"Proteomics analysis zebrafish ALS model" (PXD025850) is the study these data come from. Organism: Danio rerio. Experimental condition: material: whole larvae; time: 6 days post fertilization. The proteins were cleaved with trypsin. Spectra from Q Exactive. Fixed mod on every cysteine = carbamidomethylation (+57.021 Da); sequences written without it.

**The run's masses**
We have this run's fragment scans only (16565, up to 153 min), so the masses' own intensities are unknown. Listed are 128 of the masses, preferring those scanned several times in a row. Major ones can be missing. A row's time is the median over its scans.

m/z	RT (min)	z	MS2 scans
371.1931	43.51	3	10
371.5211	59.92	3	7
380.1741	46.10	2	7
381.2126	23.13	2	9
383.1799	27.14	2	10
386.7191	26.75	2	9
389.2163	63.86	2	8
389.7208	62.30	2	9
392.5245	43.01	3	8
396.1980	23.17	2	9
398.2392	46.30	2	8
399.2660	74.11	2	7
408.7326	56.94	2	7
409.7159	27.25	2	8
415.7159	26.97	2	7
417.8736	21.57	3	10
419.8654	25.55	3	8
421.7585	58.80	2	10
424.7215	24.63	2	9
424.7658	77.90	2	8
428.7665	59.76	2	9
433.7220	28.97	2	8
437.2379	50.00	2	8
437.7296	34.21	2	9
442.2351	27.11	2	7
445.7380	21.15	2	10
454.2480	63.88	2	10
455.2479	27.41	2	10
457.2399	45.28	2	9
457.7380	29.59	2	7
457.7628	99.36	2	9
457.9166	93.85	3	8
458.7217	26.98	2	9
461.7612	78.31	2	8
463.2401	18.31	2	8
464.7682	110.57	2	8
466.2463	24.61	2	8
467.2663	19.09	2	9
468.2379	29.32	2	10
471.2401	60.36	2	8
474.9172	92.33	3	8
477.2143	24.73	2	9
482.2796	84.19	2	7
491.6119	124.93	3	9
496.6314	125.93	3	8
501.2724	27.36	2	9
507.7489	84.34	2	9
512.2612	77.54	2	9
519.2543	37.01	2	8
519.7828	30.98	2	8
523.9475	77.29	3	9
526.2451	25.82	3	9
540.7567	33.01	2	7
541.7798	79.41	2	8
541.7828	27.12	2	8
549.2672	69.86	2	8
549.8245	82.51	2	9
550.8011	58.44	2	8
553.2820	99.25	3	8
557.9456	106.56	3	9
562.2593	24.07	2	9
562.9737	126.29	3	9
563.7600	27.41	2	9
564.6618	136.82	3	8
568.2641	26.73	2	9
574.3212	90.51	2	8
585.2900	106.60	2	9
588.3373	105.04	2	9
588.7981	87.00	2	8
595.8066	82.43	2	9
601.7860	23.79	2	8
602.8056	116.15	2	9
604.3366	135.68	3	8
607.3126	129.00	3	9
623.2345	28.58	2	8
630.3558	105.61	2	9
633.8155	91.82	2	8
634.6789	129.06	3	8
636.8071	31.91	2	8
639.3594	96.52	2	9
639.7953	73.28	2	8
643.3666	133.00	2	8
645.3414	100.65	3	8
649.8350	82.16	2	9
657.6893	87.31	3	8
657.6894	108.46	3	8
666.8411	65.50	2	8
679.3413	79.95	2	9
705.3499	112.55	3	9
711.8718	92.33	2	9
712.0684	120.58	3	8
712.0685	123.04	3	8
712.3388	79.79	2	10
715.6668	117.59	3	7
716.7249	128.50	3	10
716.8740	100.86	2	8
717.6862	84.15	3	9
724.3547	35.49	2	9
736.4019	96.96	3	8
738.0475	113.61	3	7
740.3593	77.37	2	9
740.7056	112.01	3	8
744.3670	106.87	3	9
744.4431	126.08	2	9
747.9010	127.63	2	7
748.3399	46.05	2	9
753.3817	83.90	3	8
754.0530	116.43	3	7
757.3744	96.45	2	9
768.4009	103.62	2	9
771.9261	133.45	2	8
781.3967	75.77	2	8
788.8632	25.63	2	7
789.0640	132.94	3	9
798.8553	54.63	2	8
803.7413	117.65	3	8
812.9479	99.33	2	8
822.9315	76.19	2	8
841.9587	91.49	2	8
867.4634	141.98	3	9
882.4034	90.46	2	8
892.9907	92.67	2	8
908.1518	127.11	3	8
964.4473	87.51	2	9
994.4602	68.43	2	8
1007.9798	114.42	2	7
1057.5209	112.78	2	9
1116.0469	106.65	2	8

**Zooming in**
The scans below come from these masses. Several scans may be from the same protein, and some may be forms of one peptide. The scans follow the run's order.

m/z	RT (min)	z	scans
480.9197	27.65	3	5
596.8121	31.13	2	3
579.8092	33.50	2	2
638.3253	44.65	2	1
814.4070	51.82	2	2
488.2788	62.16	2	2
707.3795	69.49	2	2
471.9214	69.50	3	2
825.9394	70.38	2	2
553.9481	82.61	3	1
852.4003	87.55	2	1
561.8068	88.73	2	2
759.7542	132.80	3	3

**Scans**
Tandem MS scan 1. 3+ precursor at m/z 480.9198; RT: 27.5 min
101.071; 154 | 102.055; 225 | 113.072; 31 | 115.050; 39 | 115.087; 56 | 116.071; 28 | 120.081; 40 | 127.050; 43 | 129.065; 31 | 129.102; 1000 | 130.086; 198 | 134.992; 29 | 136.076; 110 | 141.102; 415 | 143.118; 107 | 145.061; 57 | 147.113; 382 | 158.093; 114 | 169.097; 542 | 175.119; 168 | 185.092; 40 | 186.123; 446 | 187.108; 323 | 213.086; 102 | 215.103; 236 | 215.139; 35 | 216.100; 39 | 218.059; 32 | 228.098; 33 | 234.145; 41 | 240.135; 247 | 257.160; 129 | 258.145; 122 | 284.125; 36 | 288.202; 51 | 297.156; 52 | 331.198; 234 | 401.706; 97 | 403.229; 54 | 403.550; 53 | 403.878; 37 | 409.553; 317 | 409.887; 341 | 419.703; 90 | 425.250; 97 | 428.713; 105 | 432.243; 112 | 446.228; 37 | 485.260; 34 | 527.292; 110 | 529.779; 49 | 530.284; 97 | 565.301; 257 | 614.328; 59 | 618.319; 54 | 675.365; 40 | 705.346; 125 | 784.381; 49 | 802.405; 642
Ions assigned: y1 147.113 | y4 403.229 | y7 618.319 | y8 705.346 | y9 802.405 | y9^2 401.706 | y12^2 529.779 | y13^2 565.301 | y14^3 409.553 | b2 215.103 | y1-H2O 129.102 | y1-NH3 130.086 | y2-H2O 257.160 | y2-NH3 258.145 | y11-H2O^2 485.260 | a2 187.108 | internal-GSA 216.100 | internal-PAA 240.135 | internal-DPA 284.125 | internal-PAAG 297.156 | internal-PAAGK 425.250 | imm(Q) 101.071 | y14^3 13C 409.887
Proposed peptide: VDPAAGKPSGSAGAQK (99%)
Source protein: Calpastatin (cast, A0A8M3ALB2)

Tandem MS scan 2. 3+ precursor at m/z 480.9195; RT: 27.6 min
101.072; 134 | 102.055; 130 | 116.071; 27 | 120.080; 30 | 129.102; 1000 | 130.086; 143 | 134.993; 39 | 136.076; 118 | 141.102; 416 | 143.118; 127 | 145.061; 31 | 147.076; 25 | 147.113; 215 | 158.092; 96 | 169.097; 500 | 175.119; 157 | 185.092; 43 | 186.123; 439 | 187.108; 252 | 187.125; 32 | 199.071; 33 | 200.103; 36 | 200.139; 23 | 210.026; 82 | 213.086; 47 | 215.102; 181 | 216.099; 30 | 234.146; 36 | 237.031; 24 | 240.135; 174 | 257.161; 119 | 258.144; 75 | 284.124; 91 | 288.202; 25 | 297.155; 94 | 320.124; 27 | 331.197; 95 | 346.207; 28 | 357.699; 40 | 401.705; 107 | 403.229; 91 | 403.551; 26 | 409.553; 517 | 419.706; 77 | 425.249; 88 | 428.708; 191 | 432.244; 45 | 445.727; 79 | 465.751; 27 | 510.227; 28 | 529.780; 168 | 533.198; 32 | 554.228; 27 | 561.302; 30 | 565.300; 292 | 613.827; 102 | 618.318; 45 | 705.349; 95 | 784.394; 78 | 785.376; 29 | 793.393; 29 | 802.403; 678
The same precursor as scan 1 and at about the same time. Shared peaks include scan 1's y4, y7, y8, y9, y9^2, y12^2, y13^2 and y14^3.
Ions assigned: y1 147.113 | y3 346.207 | y4 403.229 | y6 561.302 | y7 618.318 | y8 705.349 | y9 802.403 | y9^2 401.705 | y10^2 465.751 | y12^2 529.780 | y13^2 565.300 | y14^2 613.827 | y14^3 409.553 | b2 215.102 | y1-H2O 129.102 | y1-NH3 130.086 | y2-H2O 257.161 | y2-NH3 258.144 | y9-H2O 784.394 | y9-NH3 785.376 | a2 187.108 | internal-AAG 200.103 | internal-GSA 216.099 | internal-PAA 240.135 | internal-DPA 284.124 | internal-PAAG 297.155 | internal-PAAGK 425.249 | imm(Q) 101.072
Proposed peptide: VDPAAGKPSGSAGAQK (99%)
Source protein: Calpastatin (cast, A0A8M3ALB2)

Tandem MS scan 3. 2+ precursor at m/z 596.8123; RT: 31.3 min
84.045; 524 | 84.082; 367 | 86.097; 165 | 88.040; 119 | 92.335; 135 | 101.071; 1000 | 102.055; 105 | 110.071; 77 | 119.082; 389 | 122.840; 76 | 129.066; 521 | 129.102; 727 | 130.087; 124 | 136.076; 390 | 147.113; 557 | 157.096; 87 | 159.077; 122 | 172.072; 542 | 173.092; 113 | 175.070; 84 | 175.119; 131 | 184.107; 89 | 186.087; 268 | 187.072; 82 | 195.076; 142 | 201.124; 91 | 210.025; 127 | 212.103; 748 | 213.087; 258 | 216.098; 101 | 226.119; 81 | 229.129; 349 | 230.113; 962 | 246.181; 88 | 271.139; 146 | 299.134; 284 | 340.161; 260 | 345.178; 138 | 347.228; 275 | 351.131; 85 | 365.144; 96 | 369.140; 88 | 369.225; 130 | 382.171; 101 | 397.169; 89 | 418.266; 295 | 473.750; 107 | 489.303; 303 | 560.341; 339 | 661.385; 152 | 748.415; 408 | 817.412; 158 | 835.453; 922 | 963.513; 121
Ions assigned: y1 147.113 | y2 246.181 | y3 347.228 | y4 418.266 | y5 489.303 | y6 560.341 | y7 661.385 | y8 748.415 | y9 835.453 | y10 963.513 | b2 129.066 | b3 230.113 | y1-H2O 129.102 | y1-NH3 130.087 | y10-NH3^2 473.750 | b3-H2O 212.103 | b4-H2O 340.161 | a2 101.071 | internal-AT 173.092 | internal-SS 175.070 | internal-TV 201.124 | internal-QS 216.098 | imm(Q-NH3) 84.045 | imm(K-NH3) 84.082
Proposed peptide: GATQSSTAAATVK (99%)
Source protein: Calpastatin (cast, A0A8M3ALB2)

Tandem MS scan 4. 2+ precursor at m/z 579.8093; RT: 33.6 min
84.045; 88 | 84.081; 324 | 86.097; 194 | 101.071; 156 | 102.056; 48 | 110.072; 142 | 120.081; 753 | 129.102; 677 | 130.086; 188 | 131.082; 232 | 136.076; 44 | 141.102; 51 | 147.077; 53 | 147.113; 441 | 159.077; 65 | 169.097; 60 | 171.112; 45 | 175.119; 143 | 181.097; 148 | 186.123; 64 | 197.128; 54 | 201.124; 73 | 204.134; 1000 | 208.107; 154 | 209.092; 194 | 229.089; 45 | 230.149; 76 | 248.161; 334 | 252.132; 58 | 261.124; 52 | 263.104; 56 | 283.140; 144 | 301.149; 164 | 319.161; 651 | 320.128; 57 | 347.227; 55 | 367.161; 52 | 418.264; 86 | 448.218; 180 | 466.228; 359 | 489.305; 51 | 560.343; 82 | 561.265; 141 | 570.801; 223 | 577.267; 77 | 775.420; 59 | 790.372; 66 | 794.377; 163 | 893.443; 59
Ions assigned: y1 147.113 | y2 248.161 | y3 347.227 | y4 418.264 | y5 489.305 | y6 560.343 | y8 775.420 | y1-H2O 129.102 | y1-NH3 130.086 | y2-H2O 230.149 | b2-H2O 208.107 | b2-NH3 209.092 | b4-NH3 367.161 | b9-H2O 794.377 | b10-H2O 893.443 | a1 101.071 | prec-H2O^2 570.801 | imm(Q-NH3) 84.045 | imm(K-NH3) 84.081
Proposed peptide: QPASSQAAAVTK (99%)
Source protein: Calpastatin (cast, A0A8M3ALB2)

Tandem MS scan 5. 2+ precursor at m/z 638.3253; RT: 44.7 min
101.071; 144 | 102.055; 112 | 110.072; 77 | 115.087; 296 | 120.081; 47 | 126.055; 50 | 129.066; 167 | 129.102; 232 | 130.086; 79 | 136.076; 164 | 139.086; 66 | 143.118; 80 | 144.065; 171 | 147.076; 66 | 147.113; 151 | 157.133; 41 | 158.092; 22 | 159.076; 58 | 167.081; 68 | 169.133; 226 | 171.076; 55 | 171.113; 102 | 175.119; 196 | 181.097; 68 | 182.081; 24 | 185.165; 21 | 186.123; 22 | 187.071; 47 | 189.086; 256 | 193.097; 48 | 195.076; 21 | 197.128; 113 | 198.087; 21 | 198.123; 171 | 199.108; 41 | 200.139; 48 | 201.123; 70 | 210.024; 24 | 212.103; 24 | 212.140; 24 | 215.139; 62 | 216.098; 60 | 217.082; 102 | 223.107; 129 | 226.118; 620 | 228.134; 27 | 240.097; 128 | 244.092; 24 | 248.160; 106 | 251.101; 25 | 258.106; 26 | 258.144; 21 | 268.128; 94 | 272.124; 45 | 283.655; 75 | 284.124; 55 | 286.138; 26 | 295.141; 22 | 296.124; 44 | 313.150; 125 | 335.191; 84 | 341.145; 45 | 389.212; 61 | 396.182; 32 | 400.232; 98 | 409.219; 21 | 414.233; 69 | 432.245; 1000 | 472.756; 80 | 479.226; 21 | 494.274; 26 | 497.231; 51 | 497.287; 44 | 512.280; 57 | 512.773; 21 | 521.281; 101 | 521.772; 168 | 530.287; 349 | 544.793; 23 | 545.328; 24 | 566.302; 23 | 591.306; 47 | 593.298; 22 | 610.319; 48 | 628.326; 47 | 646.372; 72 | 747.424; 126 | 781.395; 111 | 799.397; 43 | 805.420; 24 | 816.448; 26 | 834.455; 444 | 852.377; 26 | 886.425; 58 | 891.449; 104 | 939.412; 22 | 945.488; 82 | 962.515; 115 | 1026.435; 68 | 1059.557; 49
Ions assigned: y1 147.113 | y2 248.160 | y3 335.191 | y4 432.245 | y5 545.328 | y6 646.372 | y7 747.424 | y8 834.455 | y9 962.515 | y10 1059.557 | y10^2 530.287 | b2 217.082 | y1-H2O 129.102 | y1-NH3 130.086 | y4-H2O 414.233 | y8-H2O 816.448 | y8-NH3^2 409.219 | y9-NH3 945.488 | y9-H2O^2 472.756 | y10-H2O^2 521.281 | y10-NH3^2 521.772 | b3-H2O 296.124 | a2 189.086 | a3 286.138 | internal-PQS-H2O 295.141 | internal-PQS 313.150 | internal-PQSTTI 628.326 | imm(Q) 101.071
Proposed peptide: DTPQSTTIPSTK (99%)
Source protein: Calpastatin (cast, A0A8M3ALB2)

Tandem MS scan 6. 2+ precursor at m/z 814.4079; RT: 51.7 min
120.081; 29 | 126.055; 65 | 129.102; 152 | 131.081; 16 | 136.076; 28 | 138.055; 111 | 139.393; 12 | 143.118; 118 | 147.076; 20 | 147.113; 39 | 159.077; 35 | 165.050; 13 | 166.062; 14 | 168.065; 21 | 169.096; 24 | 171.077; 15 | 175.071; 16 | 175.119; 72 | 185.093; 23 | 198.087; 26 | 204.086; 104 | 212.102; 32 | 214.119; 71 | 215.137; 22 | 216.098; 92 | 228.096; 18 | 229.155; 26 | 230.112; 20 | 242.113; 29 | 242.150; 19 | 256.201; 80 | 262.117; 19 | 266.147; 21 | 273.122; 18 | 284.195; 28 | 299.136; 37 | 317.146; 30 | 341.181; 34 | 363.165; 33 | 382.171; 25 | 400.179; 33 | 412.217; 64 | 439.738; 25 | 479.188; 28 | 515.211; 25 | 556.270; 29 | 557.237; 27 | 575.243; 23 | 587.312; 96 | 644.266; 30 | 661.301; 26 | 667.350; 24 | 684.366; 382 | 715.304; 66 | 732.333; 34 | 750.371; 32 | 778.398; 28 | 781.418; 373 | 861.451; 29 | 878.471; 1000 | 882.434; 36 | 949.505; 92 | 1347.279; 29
Ions assigned: y1 147.113 | y5 587.312 | y6 684.366 | y7 781.418 | y8 878.471 | y8^2 439.738 | y9 949.505 | b2 159.077 | b3 216.098 | b4 317.146 | y1-H2O 129.102 | y6-NH3 667.350 | y8-NH3 861.451 | b3-H2O 198.087 | b4-H2O 299.136 | b5-H2O 400.179 | b6-NH3 515.211 | b7-H2O 661.301 | b8-H2O 732.333 | a2 131.081 | internal-AP 169.096 | internal-PS 185.093 | internal-AGT-H2O 212.102 | internal-AGT 230.112 | internal-NF 262.117 | internal-APP 266.147 | internal-TNF 363.165 | imm(F) 120.081
Proposed peptide: SAGTTNFAPPPPSQQK (99%)
Source protein: Calpastatin (cast, A0A8M3ALB2)

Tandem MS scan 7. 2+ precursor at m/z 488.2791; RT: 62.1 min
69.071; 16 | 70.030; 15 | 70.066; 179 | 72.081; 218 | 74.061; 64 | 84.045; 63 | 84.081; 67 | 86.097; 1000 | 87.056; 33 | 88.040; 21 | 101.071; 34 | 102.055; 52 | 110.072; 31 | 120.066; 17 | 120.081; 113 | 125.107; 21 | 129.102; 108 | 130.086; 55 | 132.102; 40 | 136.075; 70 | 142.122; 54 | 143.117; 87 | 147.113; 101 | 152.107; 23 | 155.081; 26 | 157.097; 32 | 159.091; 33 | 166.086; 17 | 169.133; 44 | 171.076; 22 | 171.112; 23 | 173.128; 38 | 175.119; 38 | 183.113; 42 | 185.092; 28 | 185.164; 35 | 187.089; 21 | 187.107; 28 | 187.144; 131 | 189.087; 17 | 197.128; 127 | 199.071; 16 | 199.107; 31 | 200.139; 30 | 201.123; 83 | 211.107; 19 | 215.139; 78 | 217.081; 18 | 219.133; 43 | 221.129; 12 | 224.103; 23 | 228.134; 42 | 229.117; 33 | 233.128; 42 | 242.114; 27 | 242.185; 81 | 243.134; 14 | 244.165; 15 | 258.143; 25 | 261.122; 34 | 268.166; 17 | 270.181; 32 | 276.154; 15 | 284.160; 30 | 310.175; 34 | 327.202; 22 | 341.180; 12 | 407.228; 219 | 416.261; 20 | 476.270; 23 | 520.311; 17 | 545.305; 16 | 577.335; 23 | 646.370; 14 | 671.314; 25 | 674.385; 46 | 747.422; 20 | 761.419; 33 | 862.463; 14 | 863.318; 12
Ions assigned: y1 147.113 | y2 310.175 | y3 407.228 | y4 520.311 | y5 577.335 | y6 674.385 | y7 761.419 | y8 862.463 | b2 215.139 | y1-H2O 129.102 | y1-NH3 130.086 | b2-H2O 197.128 | b3-H2O 284.160 | a2 187.144 | internal-GI-CO 143.117 | internal-PG 155.081 | internal-SP-CO 157.097 | internal-TS-H2O 171.076 | internal-GI 171.112 | internal-SP 185.092 | internal-TS 189.087 | internal-SPG-H2O 224.103 | internal-PY-CO 233.128 | internal-SPG 242.114 | internal-PY 261.122 | internal-PGI 268.166 | imm(P) 70.066 | imm(T) 74.061 | imm(K-NH3) 84.081 | imm(L/I) 86.097 | imm(Y) 136.075
Proposed peptide: LTSPGIPYK (99%)
Source protein: NAD(P) transhydrogenase, mitochondrial isoform X1 (nnt, A0AC58I8H8)

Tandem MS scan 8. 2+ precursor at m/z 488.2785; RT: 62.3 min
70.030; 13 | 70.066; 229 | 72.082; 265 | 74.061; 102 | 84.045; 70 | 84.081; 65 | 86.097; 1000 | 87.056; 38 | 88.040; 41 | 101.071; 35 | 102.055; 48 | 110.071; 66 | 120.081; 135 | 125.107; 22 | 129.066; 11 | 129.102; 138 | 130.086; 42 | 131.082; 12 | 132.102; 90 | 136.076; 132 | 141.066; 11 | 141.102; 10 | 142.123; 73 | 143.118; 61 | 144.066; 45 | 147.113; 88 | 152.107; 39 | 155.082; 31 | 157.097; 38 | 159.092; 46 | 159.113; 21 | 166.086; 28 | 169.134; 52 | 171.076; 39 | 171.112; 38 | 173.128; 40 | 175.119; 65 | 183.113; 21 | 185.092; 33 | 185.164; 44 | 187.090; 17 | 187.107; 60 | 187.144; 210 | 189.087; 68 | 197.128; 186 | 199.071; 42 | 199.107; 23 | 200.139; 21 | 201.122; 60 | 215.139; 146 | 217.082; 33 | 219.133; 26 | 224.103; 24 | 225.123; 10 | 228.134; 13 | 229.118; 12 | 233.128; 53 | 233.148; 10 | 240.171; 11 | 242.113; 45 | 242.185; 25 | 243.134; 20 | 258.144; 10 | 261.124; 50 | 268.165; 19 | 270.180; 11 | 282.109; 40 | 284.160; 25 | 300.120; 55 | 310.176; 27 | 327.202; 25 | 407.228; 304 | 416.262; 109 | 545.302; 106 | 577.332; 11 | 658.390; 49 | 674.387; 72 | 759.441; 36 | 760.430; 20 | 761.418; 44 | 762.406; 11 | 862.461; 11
The same precursor as scan 7 and at about the same time. Recurring here: scan 7's b2, y1, y2, y3, y5, y6, y7 and y8.
Ions assigned: y1 147.113 | y2 310.176 | y3 407.228 | y5 577.332 | y6 674.387 | y7 761.418 | y8 862.461 | b2 215.139 | y1-H2O 129.102 | y1-NH3 130.086 | b2-H2O 197.128 | b3-H2O 284.160 | a2 187.144 | internal-GI-CO 143.118 | internal-PG 155.082 | internal-SP-CO 157.097 | internal-TS-H2O 171.076 | internal-GI 171.112 | internal-SP 185.092 | internal-TS 189.087 | internal-SPG-H2O 224.103 | internal-PY-CO 233.128 | internal-SPG 242.113 | internal-PY 261.124 | internal-PGI 268.165 | imm(P) 70.066 | imm(T) 74.061 | imm(K-NH3) 84.081 | imm(L/I) 86.097 | imm(Y) 136.076
Proposed peptide: LTSPGIPYK (99%)
Source protein: NAD(P) transhydrogenase, mitochondrial isoform X1 (nnt, A0AC58I8H8)

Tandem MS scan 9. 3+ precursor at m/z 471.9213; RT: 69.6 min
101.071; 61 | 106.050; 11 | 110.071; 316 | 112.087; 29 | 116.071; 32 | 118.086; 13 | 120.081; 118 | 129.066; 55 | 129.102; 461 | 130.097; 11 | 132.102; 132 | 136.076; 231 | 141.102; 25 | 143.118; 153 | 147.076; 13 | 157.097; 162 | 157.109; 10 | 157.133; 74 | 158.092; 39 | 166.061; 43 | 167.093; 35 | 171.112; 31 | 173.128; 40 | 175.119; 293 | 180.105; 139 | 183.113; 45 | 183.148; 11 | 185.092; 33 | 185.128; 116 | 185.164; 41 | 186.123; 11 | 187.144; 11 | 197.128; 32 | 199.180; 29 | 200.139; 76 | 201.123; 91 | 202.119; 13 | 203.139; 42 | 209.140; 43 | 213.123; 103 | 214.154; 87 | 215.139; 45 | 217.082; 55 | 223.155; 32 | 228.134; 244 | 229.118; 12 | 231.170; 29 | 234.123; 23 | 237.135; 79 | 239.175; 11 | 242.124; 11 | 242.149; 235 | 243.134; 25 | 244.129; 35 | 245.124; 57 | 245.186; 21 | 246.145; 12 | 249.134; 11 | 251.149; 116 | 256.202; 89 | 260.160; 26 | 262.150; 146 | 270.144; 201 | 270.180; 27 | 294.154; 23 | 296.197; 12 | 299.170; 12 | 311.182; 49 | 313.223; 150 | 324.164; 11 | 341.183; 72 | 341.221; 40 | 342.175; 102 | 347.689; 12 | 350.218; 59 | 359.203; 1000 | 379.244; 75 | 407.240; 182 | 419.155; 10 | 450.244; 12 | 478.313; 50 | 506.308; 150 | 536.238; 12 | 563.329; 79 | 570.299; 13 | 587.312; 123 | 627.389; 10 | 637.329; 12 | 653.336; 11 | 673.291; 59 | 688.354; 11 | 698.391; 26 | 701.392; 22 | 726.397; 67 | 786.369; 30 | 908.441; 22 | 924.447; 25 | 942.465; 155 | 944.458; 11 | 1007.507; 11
Ions assigned: y1 175.119 | y2 262.150 | y3 359.203 | y3^2 180.105 | y5 587.312 | y6 688.354 | y8 908.441 | y9 1007.507 | b2 157.097 | b3 270.180 | b4 407.240 | b5 506.308 | b6 563.329 | b7 726.397 | b9 942.465 | y1-H2O 157.109 | y1-NH3 158.092 | y2-NH3 245.124 | y3-NH3 342.175 | y4-NH3^2 228.134 | b9-H2O 924.447 | a2 129.102 | a4 379.244 | a5 478.313 | internal-PS 185.092 | internal-DI-CO 201.123 | internal-HV-CO 209.140 | internal-TD 217.082 | internal-IH-CO 223.155 | internal-DI 229.118 | internal-HV 237.135 | internal-IH 251.149 | internal-HVG 294.154 | internal-VIH 350.218 | imm(H) 110.071 | imm(R-NH3) 112.087 | imm(Y) 136.076
Proposed peptide: GVIHVGYTDIPSR (99%)
Source protein: NAD(P) transhydrogenase, mitochondrial isoform X1 (nnt, A0AC58I8H8)

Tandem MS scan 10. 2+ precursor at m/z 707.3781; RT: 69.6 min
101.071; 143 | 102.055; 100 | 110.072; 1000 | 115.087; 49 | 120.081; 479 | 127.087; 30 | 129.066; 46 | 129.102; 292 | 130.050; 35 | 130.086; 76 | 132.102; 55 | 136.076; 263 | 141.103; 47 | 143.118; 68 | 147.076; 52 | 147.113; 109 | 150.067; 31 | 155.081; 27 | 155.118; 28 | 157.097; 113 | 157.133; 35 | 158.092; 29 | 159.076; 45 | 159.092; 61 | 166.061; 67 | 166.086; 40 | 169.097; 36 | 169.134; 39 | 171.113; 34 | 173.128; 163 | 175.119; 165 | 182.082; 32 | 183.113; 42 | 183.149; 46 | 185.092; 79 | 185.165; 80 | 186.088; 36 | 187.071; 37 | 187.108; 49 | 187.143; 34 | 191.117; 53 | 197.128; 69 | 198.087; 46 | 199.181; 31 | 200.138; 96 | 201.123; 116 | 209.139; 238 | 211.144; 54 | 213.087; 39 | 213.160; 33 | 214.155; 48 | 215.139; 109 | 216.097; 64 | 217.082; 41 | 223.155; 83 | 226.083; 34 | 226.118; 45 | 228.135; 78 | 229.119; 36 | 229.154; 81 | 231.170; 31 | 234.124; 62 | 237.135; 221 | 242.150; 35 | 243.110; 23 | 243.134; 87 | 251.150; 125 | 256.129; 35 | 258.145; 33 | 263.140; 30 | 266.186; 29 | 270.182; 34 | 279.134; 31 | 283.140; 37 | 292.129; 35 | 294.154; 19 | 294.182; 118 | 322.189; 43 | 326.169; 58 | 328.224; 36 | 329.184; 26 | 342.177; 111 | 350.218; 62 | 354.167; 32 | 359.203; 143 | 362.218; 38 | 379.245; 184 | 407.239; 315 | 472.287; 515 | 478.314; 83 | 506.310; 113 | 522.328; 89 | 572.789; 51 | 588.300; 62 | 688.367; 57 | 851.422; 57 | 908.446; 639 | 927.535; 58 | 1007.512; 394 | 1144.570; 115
Same neutral mass as scan 9, at another charge and at about the same time. Shared peaks include that scan's b3, b4, b5, y1, y3, y6, y8 and y9.
Ions assigned: y1 175.119 | y3 359.203 | y4 472.287 | y6 688.367 | y7 851.422 | y8 908.446 | y9 1007.512 | y10 1144.570 | y10^2 572.789 | b2 157.097 | b3 270.182 | b4 407.239 | b5 506.310 | y1-NH3 158.092 | y3-NH3 342.177 | a2 129.102 | a4 379.245 | a5 478.314 | internal-IP-CO 183.149 | internal-PS 185.092 | internal-VI-CO 185.165 | internal-DI-CO 201.123 | internal-HV-CO 209.139 | internal-IP 211.144 | internal-VI 213.160 | internal-TD 217.082 | internal-IH-CO 223.155 | internal-DI 229.119 | internal-HV 237.135 | internal-IH 251.150 | internal-HVG 294.154 | internal-DIP 326.169 | internal-VIH 350.218 | imm(H) 110.072 | imm(Y) 136.076
Proposed peptide: GVIHVGYTDIPSR (99%)
Source protein: NAD(P) transhydrogenase, mitochondrial isoform X1 (nnt, A0AC58I8H8)

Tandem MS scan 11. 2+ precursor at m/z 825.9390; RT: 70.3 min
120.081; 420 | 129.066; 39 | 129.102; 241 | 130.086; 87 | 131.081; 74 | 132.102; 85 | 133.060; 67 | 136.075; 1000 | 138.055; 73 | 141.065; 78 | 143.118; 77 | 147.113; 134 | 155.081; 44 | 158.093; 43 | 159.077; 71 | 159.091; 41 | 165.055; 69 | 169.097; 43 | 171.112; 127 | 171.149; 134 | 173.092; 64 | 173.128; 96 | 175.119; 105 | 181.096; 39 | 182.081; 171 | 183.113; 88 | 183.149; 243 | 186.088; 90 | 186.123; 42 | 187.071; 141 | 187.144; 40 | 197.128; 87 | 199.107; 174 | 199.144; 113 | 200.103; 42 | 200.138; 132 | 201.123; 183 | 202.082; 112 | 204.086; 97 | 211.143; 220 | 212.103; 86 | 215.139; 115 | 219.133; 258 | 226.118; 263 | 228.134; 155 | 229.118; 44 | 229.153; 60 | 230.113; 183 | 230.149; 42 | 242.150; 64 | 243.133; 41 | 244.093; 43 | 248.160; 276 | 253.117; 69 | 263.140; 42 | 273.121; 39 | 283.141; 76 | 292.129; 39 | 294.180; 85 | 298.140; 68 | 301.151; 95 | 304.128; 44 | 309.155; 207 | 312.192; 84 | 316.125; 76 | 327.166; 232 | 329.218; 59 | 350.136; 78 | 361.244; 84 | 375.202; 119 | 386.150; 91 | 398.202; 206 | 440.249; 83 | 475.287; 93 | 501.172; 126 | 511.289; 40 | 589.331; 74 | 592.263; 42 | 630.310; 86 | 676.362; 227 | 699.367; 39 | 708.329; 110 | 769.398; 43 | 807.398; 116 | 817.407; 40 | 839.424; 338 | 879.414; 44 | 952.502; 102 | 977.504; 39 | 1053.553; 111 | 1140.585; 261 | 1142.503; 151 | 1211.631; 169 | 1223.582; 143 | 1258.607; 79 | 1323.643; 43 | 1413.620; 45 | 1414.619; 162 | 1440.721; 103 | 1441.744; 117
Ions assigned: y1 147.113 | y2 248.160 | y3 361.244 | y4 475.287 | y5 589.331 | y6 676.362 | y7 839.424 | y8 952.502 | y9 1053.553 | y10 1140.585 | y11 1211.631 | y13 1440.721 | y14^2 769.398 | b2 211.143 | b3 312.192 | b4 440.249 | b5 511.289 | b7 699.367 | y1-H2O 129.102 | y1-NH3 130.086 | y2-H2O 230.149 | b3-H2O 294.180 | a2 183.149 | internal-TQA-H2O 283.141 | internal-TQA 301.151 | internal-PTQ-H2O 309.155 | internal-SNN 316.125 | internal-PTQ 327.166 | internal-PTQA 398.202 | imm(Y) 136.075
Proposed peptide: LPTQASTLYSNNITK (99%)
Source protein: NAD(P) transhydrogenase, mitochondrial isoform X1 (nnt, A0AC58I8H8)

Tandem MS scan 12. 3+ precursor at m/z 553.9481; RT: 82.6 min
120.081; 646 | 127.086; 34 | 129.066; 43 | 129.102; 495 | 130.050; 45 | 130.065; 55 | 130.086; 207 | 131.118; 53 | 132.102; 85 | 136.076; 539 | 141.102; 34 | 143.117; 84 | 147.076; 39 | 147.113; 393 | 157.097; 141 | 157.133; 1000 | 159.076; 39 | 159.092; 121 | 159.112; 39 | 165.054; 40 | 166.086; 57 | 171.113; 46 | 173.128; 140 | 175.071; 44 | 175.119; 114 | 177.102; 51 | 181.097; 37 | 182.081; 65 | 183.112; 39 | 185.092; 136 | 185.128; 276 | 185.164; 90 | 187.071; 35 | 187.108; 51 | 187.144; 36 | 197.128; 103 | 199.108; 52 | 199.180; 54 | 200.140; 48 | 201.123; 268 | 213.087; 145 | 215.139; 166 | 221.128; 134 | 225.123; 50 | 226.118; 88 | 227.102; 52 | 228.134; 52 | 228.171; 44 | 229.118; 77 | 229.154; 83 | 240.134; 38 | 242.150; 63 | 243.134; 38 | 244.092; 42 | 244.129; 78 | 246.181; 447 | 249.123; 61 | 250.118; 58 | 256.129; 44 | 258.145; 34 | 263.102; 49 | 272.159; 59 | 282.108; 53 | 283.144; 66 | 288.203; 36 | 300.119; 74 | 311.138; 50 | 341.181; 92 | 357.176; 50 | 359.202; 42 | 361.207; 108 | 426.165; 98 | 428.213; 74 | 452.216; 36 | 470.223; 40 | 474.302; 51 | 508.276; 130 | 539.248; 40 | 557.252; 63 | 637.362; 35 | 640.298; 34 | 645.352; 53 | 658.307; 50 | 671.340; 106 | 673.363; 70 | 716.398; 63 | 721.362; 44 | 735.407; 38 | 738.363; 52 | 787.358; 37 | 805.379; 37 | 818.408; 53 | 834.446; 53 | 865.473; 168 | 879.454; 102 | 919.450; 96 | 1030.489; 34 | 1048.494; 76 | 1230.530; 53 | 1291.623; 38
Ions assigned: y1 147.113 | y2 246.181 | y3 361.207 | y4 508.276 | y5 671.340 | y6 818.408 | y7 919.450 | y8 1048.494 | y10 1291.623 | y12^2 738.363 | b2 185.128 | b3 272.159 | y1-H2O 129.102 | y1-NH3 130.086 | y2-H2O 228.171 | y2-NH3 229.154 | y8-H2O 1030.489 | a2 157.133 | internal-SP-CO 157.097 | internal-IS-CO 173.128 | internal-IS-H2O 183.112 | internal-SP 185.092 | internal-IS 201.123 | internal-PD 213.087 | internal-TF-CO 221.128 | internal-KE-H2O 240.134 | internal-DK 244.129 | internal-TF 249.123 | internal-KE 258.145 | internal-FD 263.102 | internal-SPD-H2O 282.108 | internal-FY-CO 283.144 | internal-SPD 300.119 | internal-FY 311.138 | internal-PDK 341.181 | internal-YFD 426.165 | internal-SPDK 428.213 | internal-PDKE 470.223 | imm(F) 120.081 | imm(Y) 136.076
Proposed peptide: AISPDKETFYFDVK (99%)
Source protein: NAD(P) transhydrogenase, mitochondrial isoform X1 (nnt, A0AC58I8H8)

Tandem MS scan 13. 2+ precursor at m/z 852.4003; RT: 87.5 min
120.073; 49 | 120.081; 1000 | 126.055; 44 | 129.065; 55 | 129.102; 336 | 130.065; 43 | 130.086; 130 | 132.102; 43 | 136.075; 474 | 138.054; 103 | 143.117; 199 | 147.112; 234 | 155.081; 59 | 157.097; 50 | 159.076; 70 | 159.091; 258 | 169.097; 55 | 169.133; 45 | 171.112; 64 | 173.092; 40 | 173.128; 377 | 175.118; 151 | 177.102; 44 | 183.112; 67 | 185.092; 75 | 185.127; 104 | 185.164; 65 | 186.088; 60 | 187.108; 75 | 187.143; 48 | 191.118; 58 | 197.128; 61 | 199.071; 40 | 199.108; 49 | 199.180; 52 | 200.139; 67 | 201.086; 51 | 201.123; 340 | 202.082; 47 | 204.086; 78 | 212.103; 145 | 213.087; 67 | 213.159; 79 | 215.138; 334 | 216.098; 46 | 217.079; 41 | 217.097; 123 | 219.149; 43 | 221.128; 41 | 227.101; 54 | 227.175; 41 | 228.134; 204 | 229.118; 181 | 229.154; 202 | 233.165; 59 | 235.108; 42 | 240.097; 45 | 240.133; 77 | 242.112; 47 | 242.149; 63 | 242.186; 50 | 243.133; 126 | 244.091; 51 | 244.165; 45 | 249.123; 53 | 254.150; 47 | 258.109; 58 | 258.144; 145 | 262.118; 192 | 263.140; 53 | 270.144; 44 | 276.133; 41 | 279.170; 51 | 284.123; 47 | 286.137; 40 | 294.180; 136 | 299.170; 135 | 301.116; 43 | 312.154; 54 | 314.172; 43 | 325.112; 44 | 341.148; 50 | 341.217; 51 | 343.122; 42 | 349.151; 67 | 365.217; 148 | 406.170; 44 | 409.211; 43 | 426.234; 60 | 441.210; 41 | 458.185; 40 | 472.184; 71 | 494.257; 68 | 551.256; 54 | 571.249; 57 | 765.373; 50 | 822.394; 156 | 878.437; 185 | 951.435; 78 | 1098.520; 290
Ions assigned: y1 147.112 | y2 294.180 | y3 365.217 | y4 494.257 | y7 765.373 | y8 822.394 | y9 951.435 | b2 262.118 | b3 349.151 | b4 406.170 | y1-H2O 129.102 | y1-NH3 130.086 | internal-GTV-H2O 240.133 | internal-EGG 244.091 | internal-GTV 258.144 | imm(F) 120.081
Proposed peptide: FNSGTVFEGGDVEAFK (99%)
Source protein: N-acyl-aromatic-L-amino acid amidohydrolase (carboxylate-forming) B (acy3.2, Q6DHQ3)

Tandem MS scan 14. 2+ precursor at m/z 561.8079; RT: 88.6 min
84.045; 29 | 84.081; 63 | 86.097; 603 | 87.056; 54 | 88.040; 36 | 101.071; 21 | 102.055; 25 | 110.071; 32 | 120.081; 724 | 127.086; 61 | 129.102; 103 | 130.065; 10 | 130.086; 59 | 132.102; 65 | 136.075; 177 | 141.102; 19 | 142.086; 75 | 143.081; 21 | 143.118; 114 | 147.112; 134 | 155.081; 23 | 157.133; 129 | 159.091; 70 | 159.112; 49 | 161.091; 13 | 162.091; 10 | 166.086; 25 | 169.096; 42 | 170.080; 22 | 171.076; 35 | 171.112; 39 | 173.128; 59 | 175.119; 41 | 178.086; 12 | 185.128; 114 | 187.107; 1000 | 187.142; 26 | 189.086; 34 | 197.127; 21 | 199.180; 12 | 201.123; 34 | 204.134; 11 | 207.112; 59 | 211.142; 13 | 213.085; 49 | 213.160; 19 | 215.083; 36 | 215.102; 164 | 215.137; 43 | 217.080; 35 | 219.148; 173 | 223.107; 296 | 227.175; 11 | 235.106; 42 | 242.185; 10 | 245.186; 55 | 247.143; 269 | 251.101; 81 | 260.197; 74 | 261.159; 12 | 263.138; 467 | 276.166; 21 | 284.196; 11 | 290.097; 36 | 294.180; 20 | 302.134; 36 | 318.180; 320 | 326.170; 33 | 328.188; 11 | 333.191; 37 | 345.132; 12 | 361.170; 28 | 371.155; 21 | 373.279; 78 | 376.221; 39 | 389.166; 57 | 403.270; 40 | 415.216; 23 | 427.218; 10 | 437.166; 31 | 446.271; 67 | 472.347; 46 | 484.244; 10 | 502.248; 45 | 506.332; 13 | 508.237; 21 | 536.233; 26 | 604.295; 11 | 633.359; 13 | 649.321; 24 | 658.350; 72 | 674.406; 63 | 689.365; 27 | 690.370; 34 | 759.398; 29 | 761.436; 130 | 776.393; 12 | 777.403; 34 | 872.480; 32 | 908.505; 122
Ions assigned: y1 147.112 | y2 260.197 | y3 373.279 | y4 472.347 | y6 674.406 | y7 761.436 | y8 908.505 | b2 215.102 | b5 536.233 | y1-H2O 129.102 | y1-NH3 130.086 | y2-H2O 242.185 | a1 88.040 | a2 187.107 | a5 508.237 | internal-LL-CO 199.180 | internal-FS-CO 207.112 | internal-VL 213.160 | internal-VF-CO 219.148 | internal-LL 227.175 | internal-FS 235.106 | internal-VF 247.143 | internal-SSD 290.097 | internal-SDV 302.134 | internal-DVL 328.188 | internal-SSDV 389.166 | internal-SDVL 415.216 | internal-FSSD 437.166 | imm(K-NH3) 84.081 | imm(L/I) 86.097 | imm(F) 120.081
Proposed peptide: DVFSSDVLLK (99%)
Source protein: NAD(P) transhydrogenase, mitochondrial isoform X1 (nnt, A0AC58I8H8)

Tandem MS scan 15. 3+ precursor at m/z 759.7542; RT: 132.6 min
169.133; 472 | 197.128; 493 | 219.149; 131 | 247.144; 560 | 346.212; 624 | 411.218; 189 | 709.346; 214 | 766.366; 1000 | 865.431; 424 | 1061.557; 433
Ions assigned: y7 709.346 | y8 766.366 | y9 865.431 | y11 1061.557 | b2 247.144 | b3 346.212 | a2 219.149 | internal-PV-CO 169.133 | internal-PV 197.128
Proposed peptide: FVVLPVVDSIFPVVGSTTGSTR (90%)
Source protein: PKHD1 like 1, tandem duplicate 1 isoform X1 (pkhd1l1.1, A0AC58HYR5)

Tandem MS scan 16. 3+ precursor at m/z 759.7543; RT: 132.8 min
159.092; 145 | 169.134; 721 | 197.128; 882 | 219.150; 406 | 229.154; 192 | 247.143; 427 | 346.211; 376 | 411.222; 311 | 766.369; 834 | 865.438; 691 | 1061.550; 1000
Same precursor as scan 15 and at about the same time. Shared peaks include scan 15's b2, b3, y8, y9 and y11.
Ions assigned: y8 766.369 | y9 865.438 | y11 1061.550 | b2 247.143 | b3 346.211 | a2 219.150 | internal-PV-CO 169.134 | internal-PV 197.128 | internal-PVVD 411.222
Proposed peptide: FVVLPVVDSIFPVVGSTTGSTR (60%) / another sequence or form (40%)
Source protein: PKHD1 like 1, tandem duplicate 1 isoform X1 (pkhd1l1.1, A0AC58HYR5), if the peptide is right

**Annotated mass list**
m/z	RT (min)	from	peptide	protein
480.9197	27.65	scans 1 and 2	VDPAAGKPSGSAGAQK	cast
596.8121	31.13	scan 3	GATQSSTAAATVK	cast
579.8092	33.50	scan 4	QPASSQAAAVTK	cast
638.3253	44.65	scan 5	DTPQSTTIPSTK	cast
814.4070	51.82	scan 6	SAGTTNFAPPPPSQQK	cast
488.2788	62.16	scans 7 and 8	LTSPGIPYK	nnt
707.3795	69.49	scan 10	GVIHVGYTDIPSR	nnt
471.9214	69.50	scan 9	GVIHVGYTDIPSR	nnt
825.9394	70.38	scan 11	LPTQASTLYSNNITK	nnt
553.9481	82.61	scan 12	AISPDKETFYFDVK	nnt
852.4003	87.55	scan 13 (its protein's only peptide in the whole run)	FNSGTVFEGGDVEAFK	acy3.2 (rests on one peptide)
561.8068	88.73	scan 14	DVFSSDVLLK	nnt
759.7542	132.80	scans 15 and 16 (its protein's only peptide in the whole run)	FVVLPVVDSIFPVVGSTTGSTR	pkhd1l1.1 (rests on one peptide)

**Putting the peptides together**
- Scans 1, 2, 3, 4, 5 and 6: 5 peptides of Calpastatin (cast, A0A8M3ALB2). These scans cover residues 58-70, 129-140, 146-161 and 301-328 of its 845 residues.
- Scans 7, 8, 9, 10, 11, 12 and 14: 5 peptides of NAD(P) transhydrogenase, mitochondrial isoform X1 (nnt, A0AC58I8H8). These scans cover residues 43-51, 114-123, 363-390 and 394-407 of its 1079 residues.